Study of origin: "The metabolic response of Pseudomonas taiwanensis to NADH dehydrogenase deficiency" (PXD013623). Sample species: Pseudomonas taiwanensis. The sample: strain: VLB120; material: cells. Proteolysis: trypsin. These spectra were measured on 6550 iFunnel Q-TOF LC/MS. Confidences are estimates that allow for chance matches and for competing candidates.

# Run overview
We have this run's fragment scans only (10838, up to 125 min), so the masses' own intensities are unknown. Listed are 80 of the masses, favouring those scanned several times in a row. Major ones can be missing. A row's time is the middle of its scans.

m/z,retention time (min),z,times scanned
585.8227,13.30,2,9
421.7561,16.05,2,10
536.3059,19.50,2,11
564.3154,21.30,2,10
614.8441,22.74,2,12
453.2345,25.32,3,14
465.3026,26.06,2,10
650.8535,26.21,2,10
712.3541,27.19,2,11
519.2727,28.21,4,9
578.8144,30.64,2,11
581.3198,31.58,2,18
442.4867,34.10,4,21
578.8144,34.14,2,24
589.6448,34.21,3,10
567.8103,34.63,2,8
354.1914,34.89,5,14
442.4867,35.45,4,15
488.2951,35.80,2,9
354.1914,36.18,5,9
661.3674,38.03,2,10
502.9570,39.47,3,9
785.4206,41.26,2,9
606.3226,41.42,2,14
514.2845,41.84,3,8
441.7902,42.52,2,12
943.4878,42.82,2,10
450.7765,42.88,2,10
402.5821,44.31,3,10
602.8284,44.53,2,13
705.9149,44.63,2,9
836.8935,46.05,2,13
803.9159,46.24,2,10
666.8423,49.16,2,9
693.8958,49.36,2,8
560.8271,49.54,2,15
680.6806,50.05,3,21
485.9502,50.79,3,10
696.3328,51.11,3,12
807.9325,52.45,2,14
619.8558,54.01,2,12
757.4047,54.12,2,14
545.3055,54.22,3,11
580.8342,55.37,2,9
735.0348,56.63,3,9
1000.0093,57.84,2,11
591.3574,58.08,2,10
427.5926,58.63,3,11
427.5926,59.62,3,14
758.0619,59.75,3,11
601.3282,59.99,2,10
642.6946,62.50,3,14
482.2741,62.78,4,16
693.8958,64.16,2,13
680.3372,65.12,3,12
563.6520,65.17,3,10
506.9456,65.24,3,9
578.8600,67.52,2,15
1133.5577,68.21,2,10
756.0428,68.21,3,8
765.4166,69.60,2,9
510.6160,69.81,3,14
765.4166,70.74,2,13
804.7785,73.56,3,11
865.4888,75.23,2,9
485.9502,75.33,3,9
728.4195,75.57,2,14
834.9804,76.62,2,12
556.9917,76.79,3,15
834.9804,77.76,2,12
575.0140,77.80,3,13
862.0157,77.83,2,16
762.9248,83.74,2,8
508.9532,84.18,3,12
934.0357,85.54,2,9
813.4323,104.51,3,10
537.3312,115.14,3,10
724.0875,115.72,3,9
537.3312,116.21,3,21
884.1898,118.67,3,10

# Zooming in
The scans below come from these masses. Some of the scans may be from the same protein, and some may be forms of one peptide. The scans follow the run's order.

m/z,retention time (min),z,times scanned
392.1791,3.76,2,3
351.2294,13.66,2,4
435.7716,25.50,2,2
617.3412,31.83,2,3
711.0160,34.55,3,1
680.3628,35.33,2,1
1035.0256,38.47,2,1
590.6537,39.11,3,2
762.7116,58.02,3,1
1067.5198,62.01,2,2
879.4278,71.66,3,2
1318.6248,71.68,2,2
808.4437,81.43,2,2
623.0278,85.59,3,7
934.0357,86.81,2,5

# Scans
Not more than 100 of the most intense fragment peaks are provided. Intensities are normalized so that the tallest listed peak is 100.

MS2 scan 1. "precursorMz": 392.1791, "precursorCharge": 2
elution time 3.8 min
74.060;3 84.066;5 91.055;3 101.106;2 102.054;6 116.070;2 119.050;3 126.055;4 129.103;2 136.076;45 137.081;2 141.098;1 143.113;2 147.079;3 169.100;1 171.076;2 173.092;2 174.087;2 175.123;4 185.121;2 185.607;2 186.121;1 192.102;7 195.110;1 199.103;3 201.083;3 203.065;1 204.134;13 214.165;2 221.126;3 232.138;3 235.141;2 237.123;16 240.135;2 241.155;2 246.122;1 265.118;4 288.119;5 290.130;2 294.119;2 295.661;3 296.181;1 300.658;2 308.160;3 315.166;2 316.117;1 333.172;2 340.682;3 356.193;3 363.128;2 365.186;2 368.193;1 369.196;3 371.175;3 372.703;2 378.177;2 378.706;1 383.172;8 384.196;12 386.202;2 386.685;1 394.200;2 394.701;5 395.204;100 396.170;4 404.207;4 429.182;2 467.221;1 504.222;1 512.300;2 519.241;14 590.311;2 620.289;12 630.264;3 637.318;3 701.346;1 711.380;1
Ions assigned:
74.060 → Imm-T
101.106 → Imm-K
102.054 → Imm-E
129.103 → y1-H2O
136.076 → Imm-Y
204.134 → y2
237.123 → a2
265.118 → b2
288.119 → internal TDA
315.166 → y3-H2O
333.172 → y3
383.172 → prec-H2O(2+)
386.202 → y4-H2O
404.207 → y4
519.241 → y5
620.289 → y6
Candidate: YTDAEGK
Chance of being right: 99%
From: Dihydrolipoyl dehydrogenase (lpdA, A0ABR6V0P0)

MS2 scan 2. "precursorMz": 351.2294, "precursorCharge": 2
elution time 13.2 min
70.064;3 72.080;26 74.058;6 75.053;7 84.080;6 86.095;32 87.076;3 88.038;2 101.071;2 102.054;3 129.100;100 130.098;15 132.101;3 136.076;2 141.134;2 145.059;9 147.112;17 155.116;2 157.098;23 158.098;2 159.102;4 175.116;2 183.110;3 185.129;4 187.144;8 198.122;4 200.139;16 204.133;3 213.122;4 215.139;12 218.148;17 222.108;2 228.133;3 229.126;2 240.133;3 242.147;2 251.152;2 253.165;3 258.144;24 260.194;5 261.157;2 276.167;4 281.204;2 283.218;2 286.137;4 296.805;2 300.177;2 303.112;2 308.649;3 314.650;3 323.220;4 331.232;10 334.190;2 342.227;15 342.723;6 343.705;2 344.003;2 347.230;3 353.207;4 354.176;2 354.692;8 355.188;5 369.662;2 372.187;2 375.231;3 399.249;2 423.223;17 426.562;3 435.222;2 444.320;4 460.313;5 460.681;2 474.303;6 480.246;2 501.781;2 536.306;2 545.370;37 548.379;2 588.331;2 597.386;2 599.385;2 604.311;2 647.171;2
Ions assigned:
72.080 → Imm-V
74.058 → Imm-T
84.080 → Imm-K-NH3
86.095 → Imm-L/I
129.100 → a2
147.112 → y1
157.098 → b2
185.129 → internal LA
187.144 → internal TI-CO
200.139 → y2-H2O
215.139 → internal TI
218.148 → y2
240.133 → b3-H2O
258.144 → b3
331.232 → y3
342.227 → prec-H2O(2+)
342.723 → prec-NH3(2+)
444.320 → y4
545.370 → y5
Candidate: GVTILAK
Chance of being right: 98%
From: Cysteine synthase (cysK, A0ABR6VBH1)

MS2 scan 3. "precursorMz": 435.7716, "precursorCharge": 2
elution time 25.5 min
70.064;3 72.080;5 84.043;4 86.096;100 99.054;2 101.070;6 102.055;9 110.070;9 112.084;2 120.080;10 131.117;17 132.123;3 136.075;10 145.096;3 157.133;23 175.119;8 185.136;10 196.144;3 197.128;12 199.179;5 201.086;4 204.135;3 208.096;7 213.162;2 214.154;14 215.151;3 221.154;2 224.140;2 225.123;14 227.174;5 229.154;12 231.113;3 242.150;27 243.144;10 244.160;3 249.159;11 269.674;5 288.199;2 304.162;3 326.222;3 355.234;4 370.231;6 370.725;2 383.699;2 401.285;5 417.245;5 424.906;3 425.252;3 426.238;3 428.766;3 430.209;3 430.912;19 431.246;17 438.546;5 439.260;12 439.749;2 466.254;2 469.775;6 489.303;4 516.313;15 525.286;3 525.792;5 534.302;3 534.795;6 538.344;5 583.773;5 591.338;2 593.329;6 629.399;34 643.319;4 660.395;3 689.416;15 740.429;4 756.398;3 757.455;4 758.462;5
Ions assigned:
72.080 → Imm-V
86.096 → Imm-L/I
101.070 → a1
102.055 → Imm-E
175.119 → y1
214.154 → a2
224.140 → b2-H2O
225.123 → b2-NH3
242.150 → b2
304.162 → y2
355.234 → b3
417.245 → y3
516.313 → y4
629.399 → y5
Candidate: QLLVLER
Chance of being right: 85%
Competing matches: LQLVLER - 5%
From: Response regulator transcription factor (ICN73_17960, A0A7L9GBD2)

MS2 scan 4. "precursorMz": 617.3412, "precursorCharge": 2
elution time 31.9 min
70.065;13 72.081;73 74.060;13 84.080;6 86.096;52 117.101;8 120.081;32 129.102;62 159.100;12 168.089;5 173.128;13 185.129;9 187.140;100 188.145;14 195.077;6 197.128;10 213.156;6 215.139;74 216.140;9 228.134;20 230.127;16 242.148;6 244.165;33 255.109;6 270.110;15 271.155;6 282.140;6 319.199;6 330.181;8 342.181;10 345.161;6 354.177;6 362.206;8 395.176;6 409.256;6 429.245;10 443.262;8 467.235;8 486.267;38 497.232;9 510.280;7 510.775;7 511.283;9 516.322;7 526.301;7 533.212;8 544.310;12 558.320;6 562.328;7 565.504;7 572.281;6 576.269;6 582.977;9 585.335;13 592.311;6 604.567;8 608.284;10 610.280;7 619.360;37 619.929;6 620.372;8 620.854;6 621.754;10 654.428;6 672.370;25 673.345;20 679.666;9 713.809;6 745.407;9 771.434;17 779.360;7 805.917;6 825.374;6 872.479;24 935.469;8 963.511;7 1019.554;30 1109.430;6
Ions assigned:
70.065 → Imm-P
72.081 → Imm-V
74.060 → a1
84.080 → Imm-K-NH3
86.096 → Imm-L/I
120.081 → Imm-F
129.102 → y1-H2O
197.128 → b2-H2O
215.139 → b2
216.140 → b2 isotope
244.165 → y2
362.206 → b3
429.245 → y4
486.267 → y5
510.280 → y10(2+)
544.310 → b5-H2O
562.328 → b5
585.335 → y6
672.370 → y7
771.434 → y8
872.479 → y9
1019.554 → y10
Candidate: TLFTVSVGGQPK
Chance of being right: 99%
From: Acetylornithine aminotransferase (argD, A0ABR6VA90)

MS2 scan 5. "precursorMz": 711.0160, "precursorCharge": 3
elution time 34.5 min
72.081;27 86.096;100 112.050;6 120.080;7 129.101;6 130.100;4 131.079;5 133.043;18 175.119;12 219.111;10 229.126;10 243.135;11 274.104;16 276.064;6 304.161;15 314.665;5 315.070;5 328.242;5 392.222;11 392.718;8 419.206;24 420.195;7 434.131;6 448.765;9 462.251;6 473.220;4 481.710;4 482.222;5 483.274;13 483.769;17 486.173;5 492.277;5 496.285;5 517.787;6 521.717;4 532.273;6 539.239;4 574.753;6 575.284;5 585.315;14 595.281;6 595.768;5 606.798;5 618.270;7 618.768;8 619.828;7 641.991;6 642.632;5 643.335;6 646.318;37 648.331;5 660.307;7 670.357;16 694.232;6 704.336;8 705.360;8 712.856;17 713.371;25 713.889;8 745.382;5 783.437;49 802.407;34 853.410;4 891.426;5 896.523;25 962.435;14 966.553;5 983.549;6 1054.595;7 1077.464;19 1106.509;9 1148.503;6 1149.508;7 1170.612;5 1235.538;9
Ions assigned:
72.081 → Imm-V
86.096 → Imm-L/I
133.043 → Imm-C(cam)
175.119 → y1
274.104 → internal SAD
276.064 → internal DC(+57.02)
304.161 → y2
392.222 → b7(2+)
434.131 → internal SADC(+57.02)
448.765 → b8(2+)
483.274 → b9-H2O(2+)
483.769 → b9-NH3(2+)
492.277 → b9(2+)
532.273 → y4
539.239 → y9(2+)
574.753 → y10(2+)
585.315 → b11(2+)
618.270 → y11(2+)
618.768 → y11(2+) isotope
646.318 → y5
670.357 → b6
745.382 → y6
783.437 → b7
802.407 → y7
896.523 → b8
962.435 → y8
983.549 → b9
1054.595 → b10
1077.464 → y9
1148.503 → y10
1149.508 → y10 isotope
1235.538 → y11
Candidate: RPVTTDLLSADC(+57.02)GVNIDER
Chance of being right: 99%
From: Dihydrolipoyl dehydrogenase (lpdA, A0ABR6V0P0)

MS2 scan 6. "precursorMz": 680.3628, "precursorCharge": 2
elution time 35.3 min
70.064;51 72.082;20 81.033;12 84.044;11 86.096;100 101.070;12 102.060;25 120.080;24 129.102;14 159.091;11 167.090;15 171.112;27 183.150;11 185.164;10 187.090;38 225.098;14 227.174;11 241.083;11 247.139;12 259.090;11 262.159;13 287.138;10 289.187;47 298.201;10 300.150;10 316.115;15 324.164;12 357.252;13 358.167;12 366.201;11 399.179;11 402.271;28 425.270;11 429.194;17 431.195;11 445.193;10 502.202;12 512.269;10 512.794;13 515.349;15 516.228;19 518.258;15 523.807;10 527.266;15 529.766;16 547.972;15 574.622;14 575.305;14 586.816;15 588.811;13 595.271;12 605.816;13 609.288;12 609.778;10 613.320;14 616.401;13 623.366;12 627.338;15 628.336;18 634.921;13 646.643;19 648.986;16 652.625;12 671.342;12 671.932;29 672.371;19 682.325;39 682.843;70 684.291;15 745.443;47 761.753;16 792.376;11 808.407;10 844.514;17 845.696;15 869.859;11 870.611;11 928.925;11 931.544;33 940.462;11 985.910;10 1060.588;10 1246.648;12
Ions assigned:
72.082 → Imm-V
84.044 → Imm-E-H2O
86.096 → Imm-L/I
129.102 → y1-H2O
171.112 → b2
289.187 → y3
300.150 → b3
316.115 → internal GEE
402.271 → y4
429.194 → b4
445.193 → internal EESV
515.349 → y5
516.228 → b5
616.401 → y6
745.443 → y7
844.514 → y8
931.544 → y9
940.462 → b9-H2O
1060.588 → y10
1246.648 → y12
Candidate: LGEESVETIIAAK
Chance of being right: 90%
From: Phosphoribosyl-ATP pyrophosphatase (hisE, A0ABR6V2G0)

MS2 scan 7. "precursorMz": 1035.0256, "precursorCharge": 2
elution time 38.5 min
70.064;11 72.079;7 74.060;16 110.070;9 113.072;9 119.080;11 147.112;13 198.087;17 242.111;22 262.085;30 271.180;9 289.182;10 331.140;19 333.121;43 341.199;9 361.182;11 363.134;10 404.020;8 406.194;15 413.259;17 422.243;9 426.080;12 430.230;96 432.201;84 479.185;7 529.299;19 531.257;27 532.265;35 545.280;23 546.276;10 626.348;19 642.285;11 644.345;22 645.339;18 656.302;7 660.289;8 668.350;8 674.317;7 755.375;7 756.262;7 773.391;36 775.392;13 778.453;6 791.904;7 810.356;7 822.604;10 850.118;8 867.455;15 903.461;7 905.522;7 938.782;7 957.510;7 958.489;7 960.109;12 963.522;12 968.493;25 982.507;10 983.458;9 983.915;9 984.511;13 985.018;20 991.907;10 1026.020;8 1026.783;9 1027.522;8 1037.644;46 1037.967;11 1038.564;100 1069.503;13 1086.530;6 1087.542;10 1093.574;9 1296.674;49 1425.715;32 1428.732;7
Ions assigned:
70.064 → Imm-P
72.079 → Imm-V
74.060 → a1
147.112 → y1
262.085 → b2
333.121 → b3
430.230 → y4
529.299 → y5
531.257 → b5
644.345 → b6
668.350 → y7-NH3
755.375 → b7-H2O
773.391 → b7
958.489 → y10
984.511 → y19(2+)
985.018 → y19(2+) isotope
1026.020 → prec-H2O(2+)
1069.503 → y11-NH3
1086.530 → y11
1093.574 → b10-H2O
1296.674 → y13
1425.715 → y14
Candidate: TC(+57.02)AVVIEPIQGESGVVPADK
Chance of being right: 99%
From: Acetylornithine aminotransferase (argD, A0ABR6VA90)

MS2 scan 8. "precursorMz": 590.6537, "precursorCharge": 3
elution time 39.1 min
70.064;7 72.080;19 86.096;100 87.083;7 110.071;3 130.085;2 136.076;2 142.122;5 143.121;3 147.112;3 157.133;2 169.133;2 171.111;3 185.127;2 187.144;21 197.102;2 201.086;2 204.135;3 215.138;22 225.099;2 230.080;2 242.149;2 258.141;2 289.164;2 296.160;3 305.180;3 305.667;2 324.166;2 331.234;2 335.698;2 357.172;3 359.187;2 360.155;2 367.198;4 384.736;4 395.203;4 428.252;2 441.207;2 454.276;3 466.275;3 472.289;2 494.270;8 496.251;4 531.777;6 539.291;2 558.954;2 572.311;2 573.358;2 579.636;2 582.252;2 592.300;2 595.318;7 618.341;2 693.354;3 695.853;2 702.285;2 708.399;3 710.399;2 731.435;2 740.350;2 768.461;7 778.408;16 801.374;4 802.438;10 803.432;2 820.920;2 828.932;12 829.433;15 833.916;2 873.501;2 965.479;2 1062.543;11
Ions assigned:
70.064 → Imm-P
72.080 → Imm-V
86.096 → Imm-L/I
110.071 → Imm-H
130.085 → y1-NH3
136.076 → Imm-Y
147.112 → y1
157.133 → internal AL-CO
171.111 → internal GI
185.127 → internal AL
187.144 → a2
197.102 → internal SH-CO
201.086 → internal EA
215.138 → b2
225.099 → internal SH
324.166 → internal SHV
331.234 → y3
395.203 → internal GISH
531.777 → y9(2+)
572.311 → y10-H2O(2+)
573.358 → y5
693.354 → y12(2+)
708.399 → b7
778.408 → y14(2+)
828.932 → y15(2+)
829.433 → y15(2+) isotope
1062.543 → y9
Candidate: ITGISHVPYNDLEALK
Chance of being right: 90%
From: Acetylornithine aminotransferase (argD, A0ABR6VA90)

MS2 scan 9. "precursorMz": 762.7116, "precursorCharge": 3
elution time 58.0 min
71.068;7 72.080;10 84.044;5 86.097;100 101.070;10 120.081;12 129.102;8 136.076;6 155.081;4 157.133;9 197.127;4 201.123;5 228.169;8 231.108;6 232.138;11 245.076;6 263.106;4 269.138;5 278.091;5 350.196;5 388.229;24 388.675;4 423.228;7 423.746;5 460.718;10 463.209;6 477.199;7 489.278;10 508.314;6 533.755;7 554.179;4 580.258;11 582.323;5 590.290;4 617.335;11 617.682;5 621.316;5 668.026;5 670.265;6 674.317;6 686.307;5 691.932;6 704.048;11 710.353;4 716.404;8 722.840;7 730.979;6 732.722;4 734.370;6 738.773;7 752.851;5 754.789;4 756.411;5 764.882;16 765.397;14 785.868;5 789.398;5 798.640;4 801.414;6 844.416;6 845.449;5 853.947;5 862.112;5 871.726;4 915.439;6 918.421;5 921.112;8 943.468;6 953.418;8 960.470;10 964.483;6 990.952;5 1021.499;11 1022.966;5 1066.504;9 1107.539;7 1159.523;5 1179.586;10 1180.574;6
Ions assigned:
72.080 → Imm-V
84.044 → Imm-E-H2O
86.097 → Imm-L/I
101.070 → Imm-Q
120.081 → Imm-F
232.138 → y2
245.076 → internal DE
350.196 → y7-NH3(2+)
388.229 → y4
423.228 → y8(2+)
489.278 → y5
533.755 → b9(2+)
590.290 → b10(2+)
617.335 → y6
716.404 → y7
785.868 → b13(2+)
845.449 → y8
953.418 → b8
960.470 → y9
1066.504 → b9
1107.539 → y10
1179.586 → b10
Candidate: LC(+57.02)DEHNALLIFDEVQTGVGR
Chance of being right: 99%
From: Acetylornithine aminotransferase (argD, A0ABR6VA90)

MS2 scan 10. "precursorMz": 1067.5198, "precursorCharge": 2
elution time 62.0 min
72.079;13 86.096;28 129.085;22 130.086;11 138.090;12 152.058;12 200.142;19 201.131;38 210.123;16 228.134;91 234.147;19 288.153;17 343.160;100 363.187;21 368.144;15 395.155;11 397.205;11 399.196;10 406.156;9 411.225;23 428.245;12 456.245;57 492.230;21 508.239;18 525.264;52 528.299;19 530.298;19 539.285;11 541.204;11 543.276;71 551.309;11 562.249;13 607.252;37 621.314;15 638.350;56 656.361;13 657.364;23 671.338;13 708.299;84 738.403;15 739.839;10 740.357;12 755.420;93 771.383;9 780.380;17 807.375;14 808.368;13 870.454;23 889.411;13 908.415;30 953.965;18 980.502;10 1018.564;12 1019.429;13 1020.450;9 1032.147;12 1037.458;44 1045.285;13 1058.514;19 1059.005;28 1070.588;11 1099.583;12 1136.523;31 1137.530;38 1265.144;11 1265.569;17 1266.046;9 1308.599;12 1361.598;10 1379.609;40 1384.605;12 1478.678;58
Ions assigned:
72.079 → Imm-V
86.096 → Imm-L/I
130.086 → y1-NH3
200.142 → a2
210.123 → b2-H2O
228.134 → b2
234.147 → y2
343.160 → b3
363.187 → y3
456.245 → b4
492.230 → y4
525.264 → b5-H2O
543.276 → b5
607.252 → y5
638.350 → b6-H2O
656.361 → b6
708.299 → y6
738.403 → b7-NH3
739.839 → y13(2+)
755.420 → b7
807.375 → y7
870.454 → b8
908.415 → y8
953.965 → y17(2+)
980.502 → b9-H2O
1020.450 → y9-NH3
1037.458 → y9
1058.514 → prec-H2O(2+)
1059.005 → prec-NH3(2+)
1136.523 → y10
1137.530 → y10 isotope
1361.598 → y12-H2O
1379.609 → y12
1478.678 → y13
Candidate: NLDLSIVDQVETVTDEESK
Chance of being right: 99%
From: Cysteine synthase (cysK, A0ABR6VBH1)

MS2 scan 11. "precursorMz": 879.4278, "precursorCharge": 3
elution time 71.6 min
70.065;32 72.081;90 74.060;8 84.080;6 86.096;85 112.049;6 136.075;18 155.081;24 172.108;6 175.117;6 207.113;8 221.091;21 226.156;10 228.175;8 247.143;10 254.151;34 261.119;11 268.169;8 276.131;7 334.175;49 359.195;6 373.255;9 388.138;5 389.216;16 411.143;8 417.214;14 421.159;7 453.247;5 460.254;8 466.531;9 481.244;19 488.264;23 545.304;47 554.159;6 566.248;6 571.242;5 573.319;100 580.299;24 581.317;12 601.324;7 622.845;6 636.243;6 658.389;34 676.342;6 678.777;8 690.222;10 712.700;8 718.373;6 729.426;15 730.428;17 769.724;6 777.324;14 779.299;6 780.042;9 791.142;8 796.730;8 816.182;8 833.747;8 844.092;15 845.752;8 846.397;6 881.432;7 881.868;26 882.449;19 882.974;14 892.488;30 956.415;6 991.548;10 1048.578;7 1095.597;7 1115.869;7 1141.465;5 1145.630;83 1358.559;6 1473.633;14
Ions assigned:
70.065 → Imm-P
72.081 → Imm-V
74.060 → Imm-T
86.096 → Imm-L/I
136.075 → Imm-Y
155.081 → internal PG
175.117 → y1
221.091 → b2
247.143 → internal FV
254.151 → internal VPG
334.175 → b3
359.195 → internal ATSV
373.255 → y3
417.214 → internal PGVY
453.247 → a4
481.244 → b4
545.304 → y5
573.319 → y11(2+)
658.389 → y6
729.426 → y7
892.488 → y8
991.548 → y9
1048.578 → y10
1145.630 → y11
1473.633 → b13-H2O
Candidate: GYIFVDDYC(+57.02)ATSVPGVYAIGDVVR
Chance of being right: 99%
From: Dihydrolipoyl dehydrogenase (lpdA, A0ABR6V0P0)

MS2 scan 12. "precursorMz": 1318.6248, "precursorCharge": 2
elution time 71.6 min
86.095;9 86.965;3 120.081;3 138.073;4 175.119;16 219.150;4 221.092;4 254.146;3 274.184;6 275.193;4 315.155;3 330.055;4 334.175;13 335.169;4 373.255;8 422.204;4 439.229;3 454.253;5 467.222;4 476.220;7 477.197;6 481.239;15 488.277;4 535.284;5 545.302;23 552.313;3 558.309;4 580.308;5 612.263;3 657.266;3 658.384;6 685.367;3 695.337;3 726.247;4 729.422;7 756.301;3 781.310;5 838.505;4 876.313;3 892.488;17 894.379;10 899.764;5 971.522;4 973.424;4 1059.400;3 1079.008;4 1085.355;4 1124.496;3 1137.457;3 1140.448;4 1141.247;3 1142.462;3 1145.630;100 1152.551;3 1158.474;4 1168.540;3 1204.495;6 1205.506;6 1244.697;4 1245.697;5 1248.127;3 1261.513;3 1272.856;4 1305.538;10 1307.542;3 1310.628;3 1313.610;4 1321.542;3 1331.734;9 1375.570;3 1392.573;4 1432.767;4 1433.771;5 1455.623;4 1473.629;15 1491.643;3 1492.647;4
Same neutral mass as scan 11, at another charge and at about the same time. Recurring here: scan 11's b4, y1, y3, y5, y6, y7, y8 and y11.
Ions assigned:
86.095 → Imm-L/I
120.081 → Imm-F
175.119 → y1
221.092 → b2
274.184 → y2
334.175 → b3
373.255 → y3
477.197 → internal FVDD
481.239 → b4
488.277 → y4
545.302 → y5
552.313 → a5
580.308 → b5
658.384 → y6
695.337 → b6
729.422 → y7
892.488 → y8
973.424 → b8
1145.630 → y11
1204.495 → b10
1205.506 → b10 isotope
1244.697 → y12
1245.697 → y12 isotope
1305.538 → b11
1331.734 → y13
1392.573 → b12
1432.767 → y14
1433.771 → y14 isotope
1473.629 → b13-H2O
1491.643 → b13
1492.647 → b13 isotope
Candidate: GYIFVDDYC(+57.02)ATSVPGVYAIGDVVR
Chance of being right: 99%
From: Dihydrolipoyl dehydrogenase (lpdA, A0ABR6V0P0)

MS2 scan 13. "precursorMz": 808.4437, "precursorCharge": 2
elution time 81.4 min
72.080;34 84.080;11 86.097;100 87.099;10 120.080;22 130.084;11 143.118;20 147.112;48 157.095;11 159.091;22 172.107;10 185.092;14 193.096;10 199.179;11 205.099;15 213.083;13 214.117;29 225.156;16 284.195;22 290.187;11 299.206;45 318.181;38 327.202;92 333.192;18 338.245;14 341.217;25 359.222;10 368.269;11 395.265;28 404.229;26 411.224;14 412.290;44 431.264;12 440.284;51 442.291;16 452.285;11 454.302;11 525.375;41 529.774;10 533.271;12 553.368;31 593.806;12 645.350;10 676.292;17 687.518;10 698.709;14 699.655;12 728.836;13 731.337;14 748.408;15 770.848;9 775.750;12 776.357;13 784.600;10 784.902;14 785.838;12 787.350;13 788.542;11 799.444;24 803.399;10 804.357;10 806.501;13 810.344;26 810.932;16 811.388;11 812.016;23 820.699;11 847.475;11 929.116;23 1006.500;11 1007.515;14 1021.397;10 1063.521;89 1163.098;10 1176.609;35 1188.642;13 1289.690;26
Ions assigned:
72.080 → Imm-V
84.080 → Imm-K-NH3
86.097 → Imm-L/I
87.099 → Imm-L/I isotope
130.084 → y1-NH3
147.112 → y1
157.095 → b2
159.091 → Imm-W
214.117 → b3
284.195 → internal GLL
299.206 → a4
327.202 → b4
333.192 → y2
404.229 → y3
412.290 → a5
440.284 → b5
525.375 → a6
533.271 → y4
553.368 → b6
645.350 → y11(2+)
799.444 → prec-H2O(2+)
1006.500 → y8
1063.521 → y9
1176.609 → y10
1289.690 → y11
Candidate: GVGLLIGC(+57.02)VLTEAWK
Chance of being right: 99%
From: Acetylornithine aminotransferase (argD, A0ABR6VA90)

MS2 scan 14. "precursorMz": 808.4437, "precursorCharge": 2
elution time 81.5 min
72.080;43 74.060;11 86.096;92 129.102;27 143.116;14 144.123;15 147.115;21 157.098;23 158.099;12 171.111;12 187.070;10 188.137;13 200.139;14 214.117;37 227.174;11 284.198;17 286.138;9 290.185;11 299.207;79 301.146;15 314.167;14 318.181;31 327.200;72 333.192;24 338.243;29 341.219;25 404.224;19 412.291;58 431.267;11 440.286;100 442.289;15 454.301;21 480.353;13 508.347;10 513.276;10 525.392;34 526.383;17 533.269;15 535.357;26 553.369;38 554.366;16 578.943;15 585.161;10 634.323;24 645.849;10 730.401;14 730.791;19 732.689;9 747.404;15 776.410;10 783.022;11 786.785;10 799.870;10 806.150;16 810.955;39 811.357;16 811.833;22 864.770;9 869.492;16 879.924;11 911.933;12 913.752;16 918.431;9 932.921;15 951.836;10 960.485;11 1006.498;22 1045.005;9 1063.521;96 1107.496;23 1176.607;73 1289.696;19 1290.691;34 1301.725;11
The same precursor as scan 13 and at about the same time. Shared peaks include scan 13's y1, y2, y3, y4, y8, y9, y10 and y11.
Ions assigned:
72.080 → Imm-V
74.060 → Imm-T
86.096 → Imm-L/I
129.102 → a2
143.116 → internal GL-CO
147.115 → y1
157.098 → b2
171.111 → internal GL
214.117 → b3
227.174 → internal LL
284.198 → internal GLL
299.207 → a4
327.200 → b4
333.192 → y2
404.224 → y3
412.291 → a5
440.286 → b5
533.269 → y4
535.357 → b6-H2O
553.369 → b6
634.323 → y5
730.401 → y13(2+)
747.404 → y6
869.492 → b9
1006.498 → y8
1063.521 → y9
1176.607 → y10
1289.696 → y11
Candidate: GVGLLIGC(+57.02)VLTEAWK
Chance of being right: 99%
From: Acetylornithine aminotransferase (argD, A0ABR6VA90)

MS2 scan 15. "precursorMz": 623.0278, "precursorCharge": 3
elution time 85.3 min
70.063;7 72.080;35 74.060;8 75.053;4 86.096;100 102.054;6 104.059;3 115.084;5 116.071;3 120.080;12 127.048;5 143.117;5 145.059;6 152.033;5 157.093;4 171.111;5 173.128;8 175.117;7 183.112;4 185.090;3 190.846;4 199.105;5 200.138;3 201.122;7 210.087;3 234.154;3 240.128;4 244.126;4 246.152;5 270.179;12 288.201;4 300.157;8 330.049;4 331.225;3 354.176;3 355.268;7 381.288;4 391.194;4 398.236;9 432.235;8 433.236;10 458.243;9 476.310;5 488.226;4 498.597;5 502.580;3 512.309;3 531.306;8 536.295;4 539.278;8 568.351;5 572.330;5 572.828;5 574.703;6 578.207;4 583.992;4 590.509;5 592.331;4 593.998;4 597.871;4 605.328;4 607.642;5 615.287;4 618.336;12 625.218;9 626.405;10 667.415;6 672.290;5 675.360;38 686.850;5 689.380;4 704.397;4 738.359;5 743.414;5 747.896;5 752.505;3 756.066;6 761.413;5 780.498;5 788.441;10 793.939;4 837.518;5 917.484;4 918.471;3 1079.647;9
Ions assigned:
72.080 → Imm-V
86.096 → Imm-L/I
102.054 → Imm-E
143.117 → a2
145.059 → internal GS
171.111 → b2
175.117 → y1
270.179 → b3
300.157 → internal GLE
432.235 → y3
531.306 → y4
568.351 → b7
592.331 → y11-NH3(2+)
618.336 → y5
667.415 → b8
675.360 → y6
752.505 → a9
780.498 → b9
788.441 → y7
837.518 → b10
917.484 → y8
1079.647 → b12
Candidate: LGVIGAGVIGLELGSVWAR
Chance of being right: 99%
From: Dihydrolipoyl dehydrogenase (lpdA, A0ABR6V0P0)

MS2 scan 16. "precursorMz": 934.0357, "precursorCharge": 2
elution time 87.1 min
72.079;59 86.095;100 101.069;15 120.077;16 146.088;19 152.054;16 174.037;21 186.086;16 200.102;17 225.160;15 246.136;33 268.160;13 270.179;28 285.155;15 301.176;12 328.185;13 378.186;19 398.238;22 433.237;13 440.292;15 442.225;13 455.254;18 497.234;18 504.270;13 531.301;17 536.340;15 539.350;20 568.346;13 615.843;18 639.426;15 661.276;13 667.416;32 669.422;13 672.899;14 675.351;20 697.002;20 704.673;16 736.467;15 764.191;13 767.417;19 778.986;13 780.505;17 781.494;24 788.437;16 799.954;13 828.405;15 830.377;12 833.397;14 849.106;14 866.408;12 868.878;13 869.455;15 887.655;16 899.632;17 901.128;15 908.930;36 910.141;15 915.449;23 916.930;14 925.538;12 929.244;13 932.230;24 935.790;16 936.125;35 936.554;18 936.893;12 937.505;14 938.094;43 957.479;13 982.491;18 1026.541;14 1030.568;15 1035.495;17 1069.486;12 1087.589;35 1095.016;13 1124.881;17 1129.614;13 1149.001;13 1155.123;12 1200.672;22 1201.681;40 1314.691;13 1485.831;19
Same neutral mass as scan 15, in a different charge state, but 2 min later. Shared peaks include that scan's b3, b7, b8, b9, y4, y6 and y7.
Ions assigned:
72.079 → Imm-V
86.095 → Imm-L/I
186.086 → internal GAG
270.179 → b3
285.155 → internal GAGV
440.292 → b5
531.301 → y4
568.346 → b7
667.416 → b8
675.351 → y6
780.505 → b9
788.437 → y7
925.538 → prec-NH3(2+)
1030.568 → y9
1087.589 → y10
1200.672 → y11
Candidate: LGVIGAGVIGLELGSVWAR
Chance of being right: 99%
From: Dihydrolipoyl dehydrogenase (lpdA, A0ABR6V0P0)

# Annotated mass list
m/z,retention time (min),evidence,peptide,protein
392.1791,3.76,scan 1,YTDAEGK,lpdA
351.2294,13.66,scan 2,GVTILAK,cysK
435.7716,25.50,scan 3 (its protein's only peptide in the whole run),QLLVLER,Response regulator transcription factor (A0A7L9GBD2) (rests on one peptide)
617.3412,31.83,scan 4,TLFTVSVGGQPK,argD
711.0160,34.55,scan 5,RPVTTDLLSADC(+57.02)GVNIDER,lpdA
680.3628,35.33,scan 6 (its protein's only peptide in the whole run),LGEESVETIIAAK,hisE (rests on one peptide)
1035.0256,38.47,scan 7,TC(+57.02)AVVIEPIQGESGVVPADK,argD
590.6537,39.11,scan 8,ITGISHVPYNDLEALK,argD
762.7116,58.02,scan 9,LC(+57.02)DEHNALLIFDEVQTGVGR,argD
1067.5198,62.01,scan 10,NLDLSIVDQVETVTDEESK,cysK
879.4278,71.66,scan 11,GYIFVDDYC(+57.02)ATSVPGVYAIGDVVR,lpdA
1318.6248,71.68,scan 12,GYIFVDDYC(+57.02)ATSVPGVYAIGDVVR,lpdA
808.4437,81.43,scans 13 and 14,GVGLLIGC(+57.02)VLTEAWK,argD
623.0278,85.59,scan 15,LGVIGAGVIGLELGSVWAR,lpdA
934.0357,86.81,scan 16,LGVIGAGVIGLELGSVWAR,lpdA

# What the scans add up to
- Scans 1, 5, 11, 12, 15 and 16: 4 peptides of Dihydrolipoyl dehydrogenase (lpdA, A0ABR6V0P0). These scans cover residues 36-42, 184-202 and 280-322 of its 478 residues.
- Scans 2 and 10: 2 peptides of Cysteine synthase (cysK, A0ABR6VBH1). These scans cover residues 27-33 and 239-257 of its 324 residues.
- Scans 4, 7, 8, 9, 13 and 14: 5 peptides of Acetylornithine aminotransferase (argD, A0ABR6VA90). These scans cover residues 145-156, 165-180, 187-206, 215-234 and 337-351 of its 406 residues.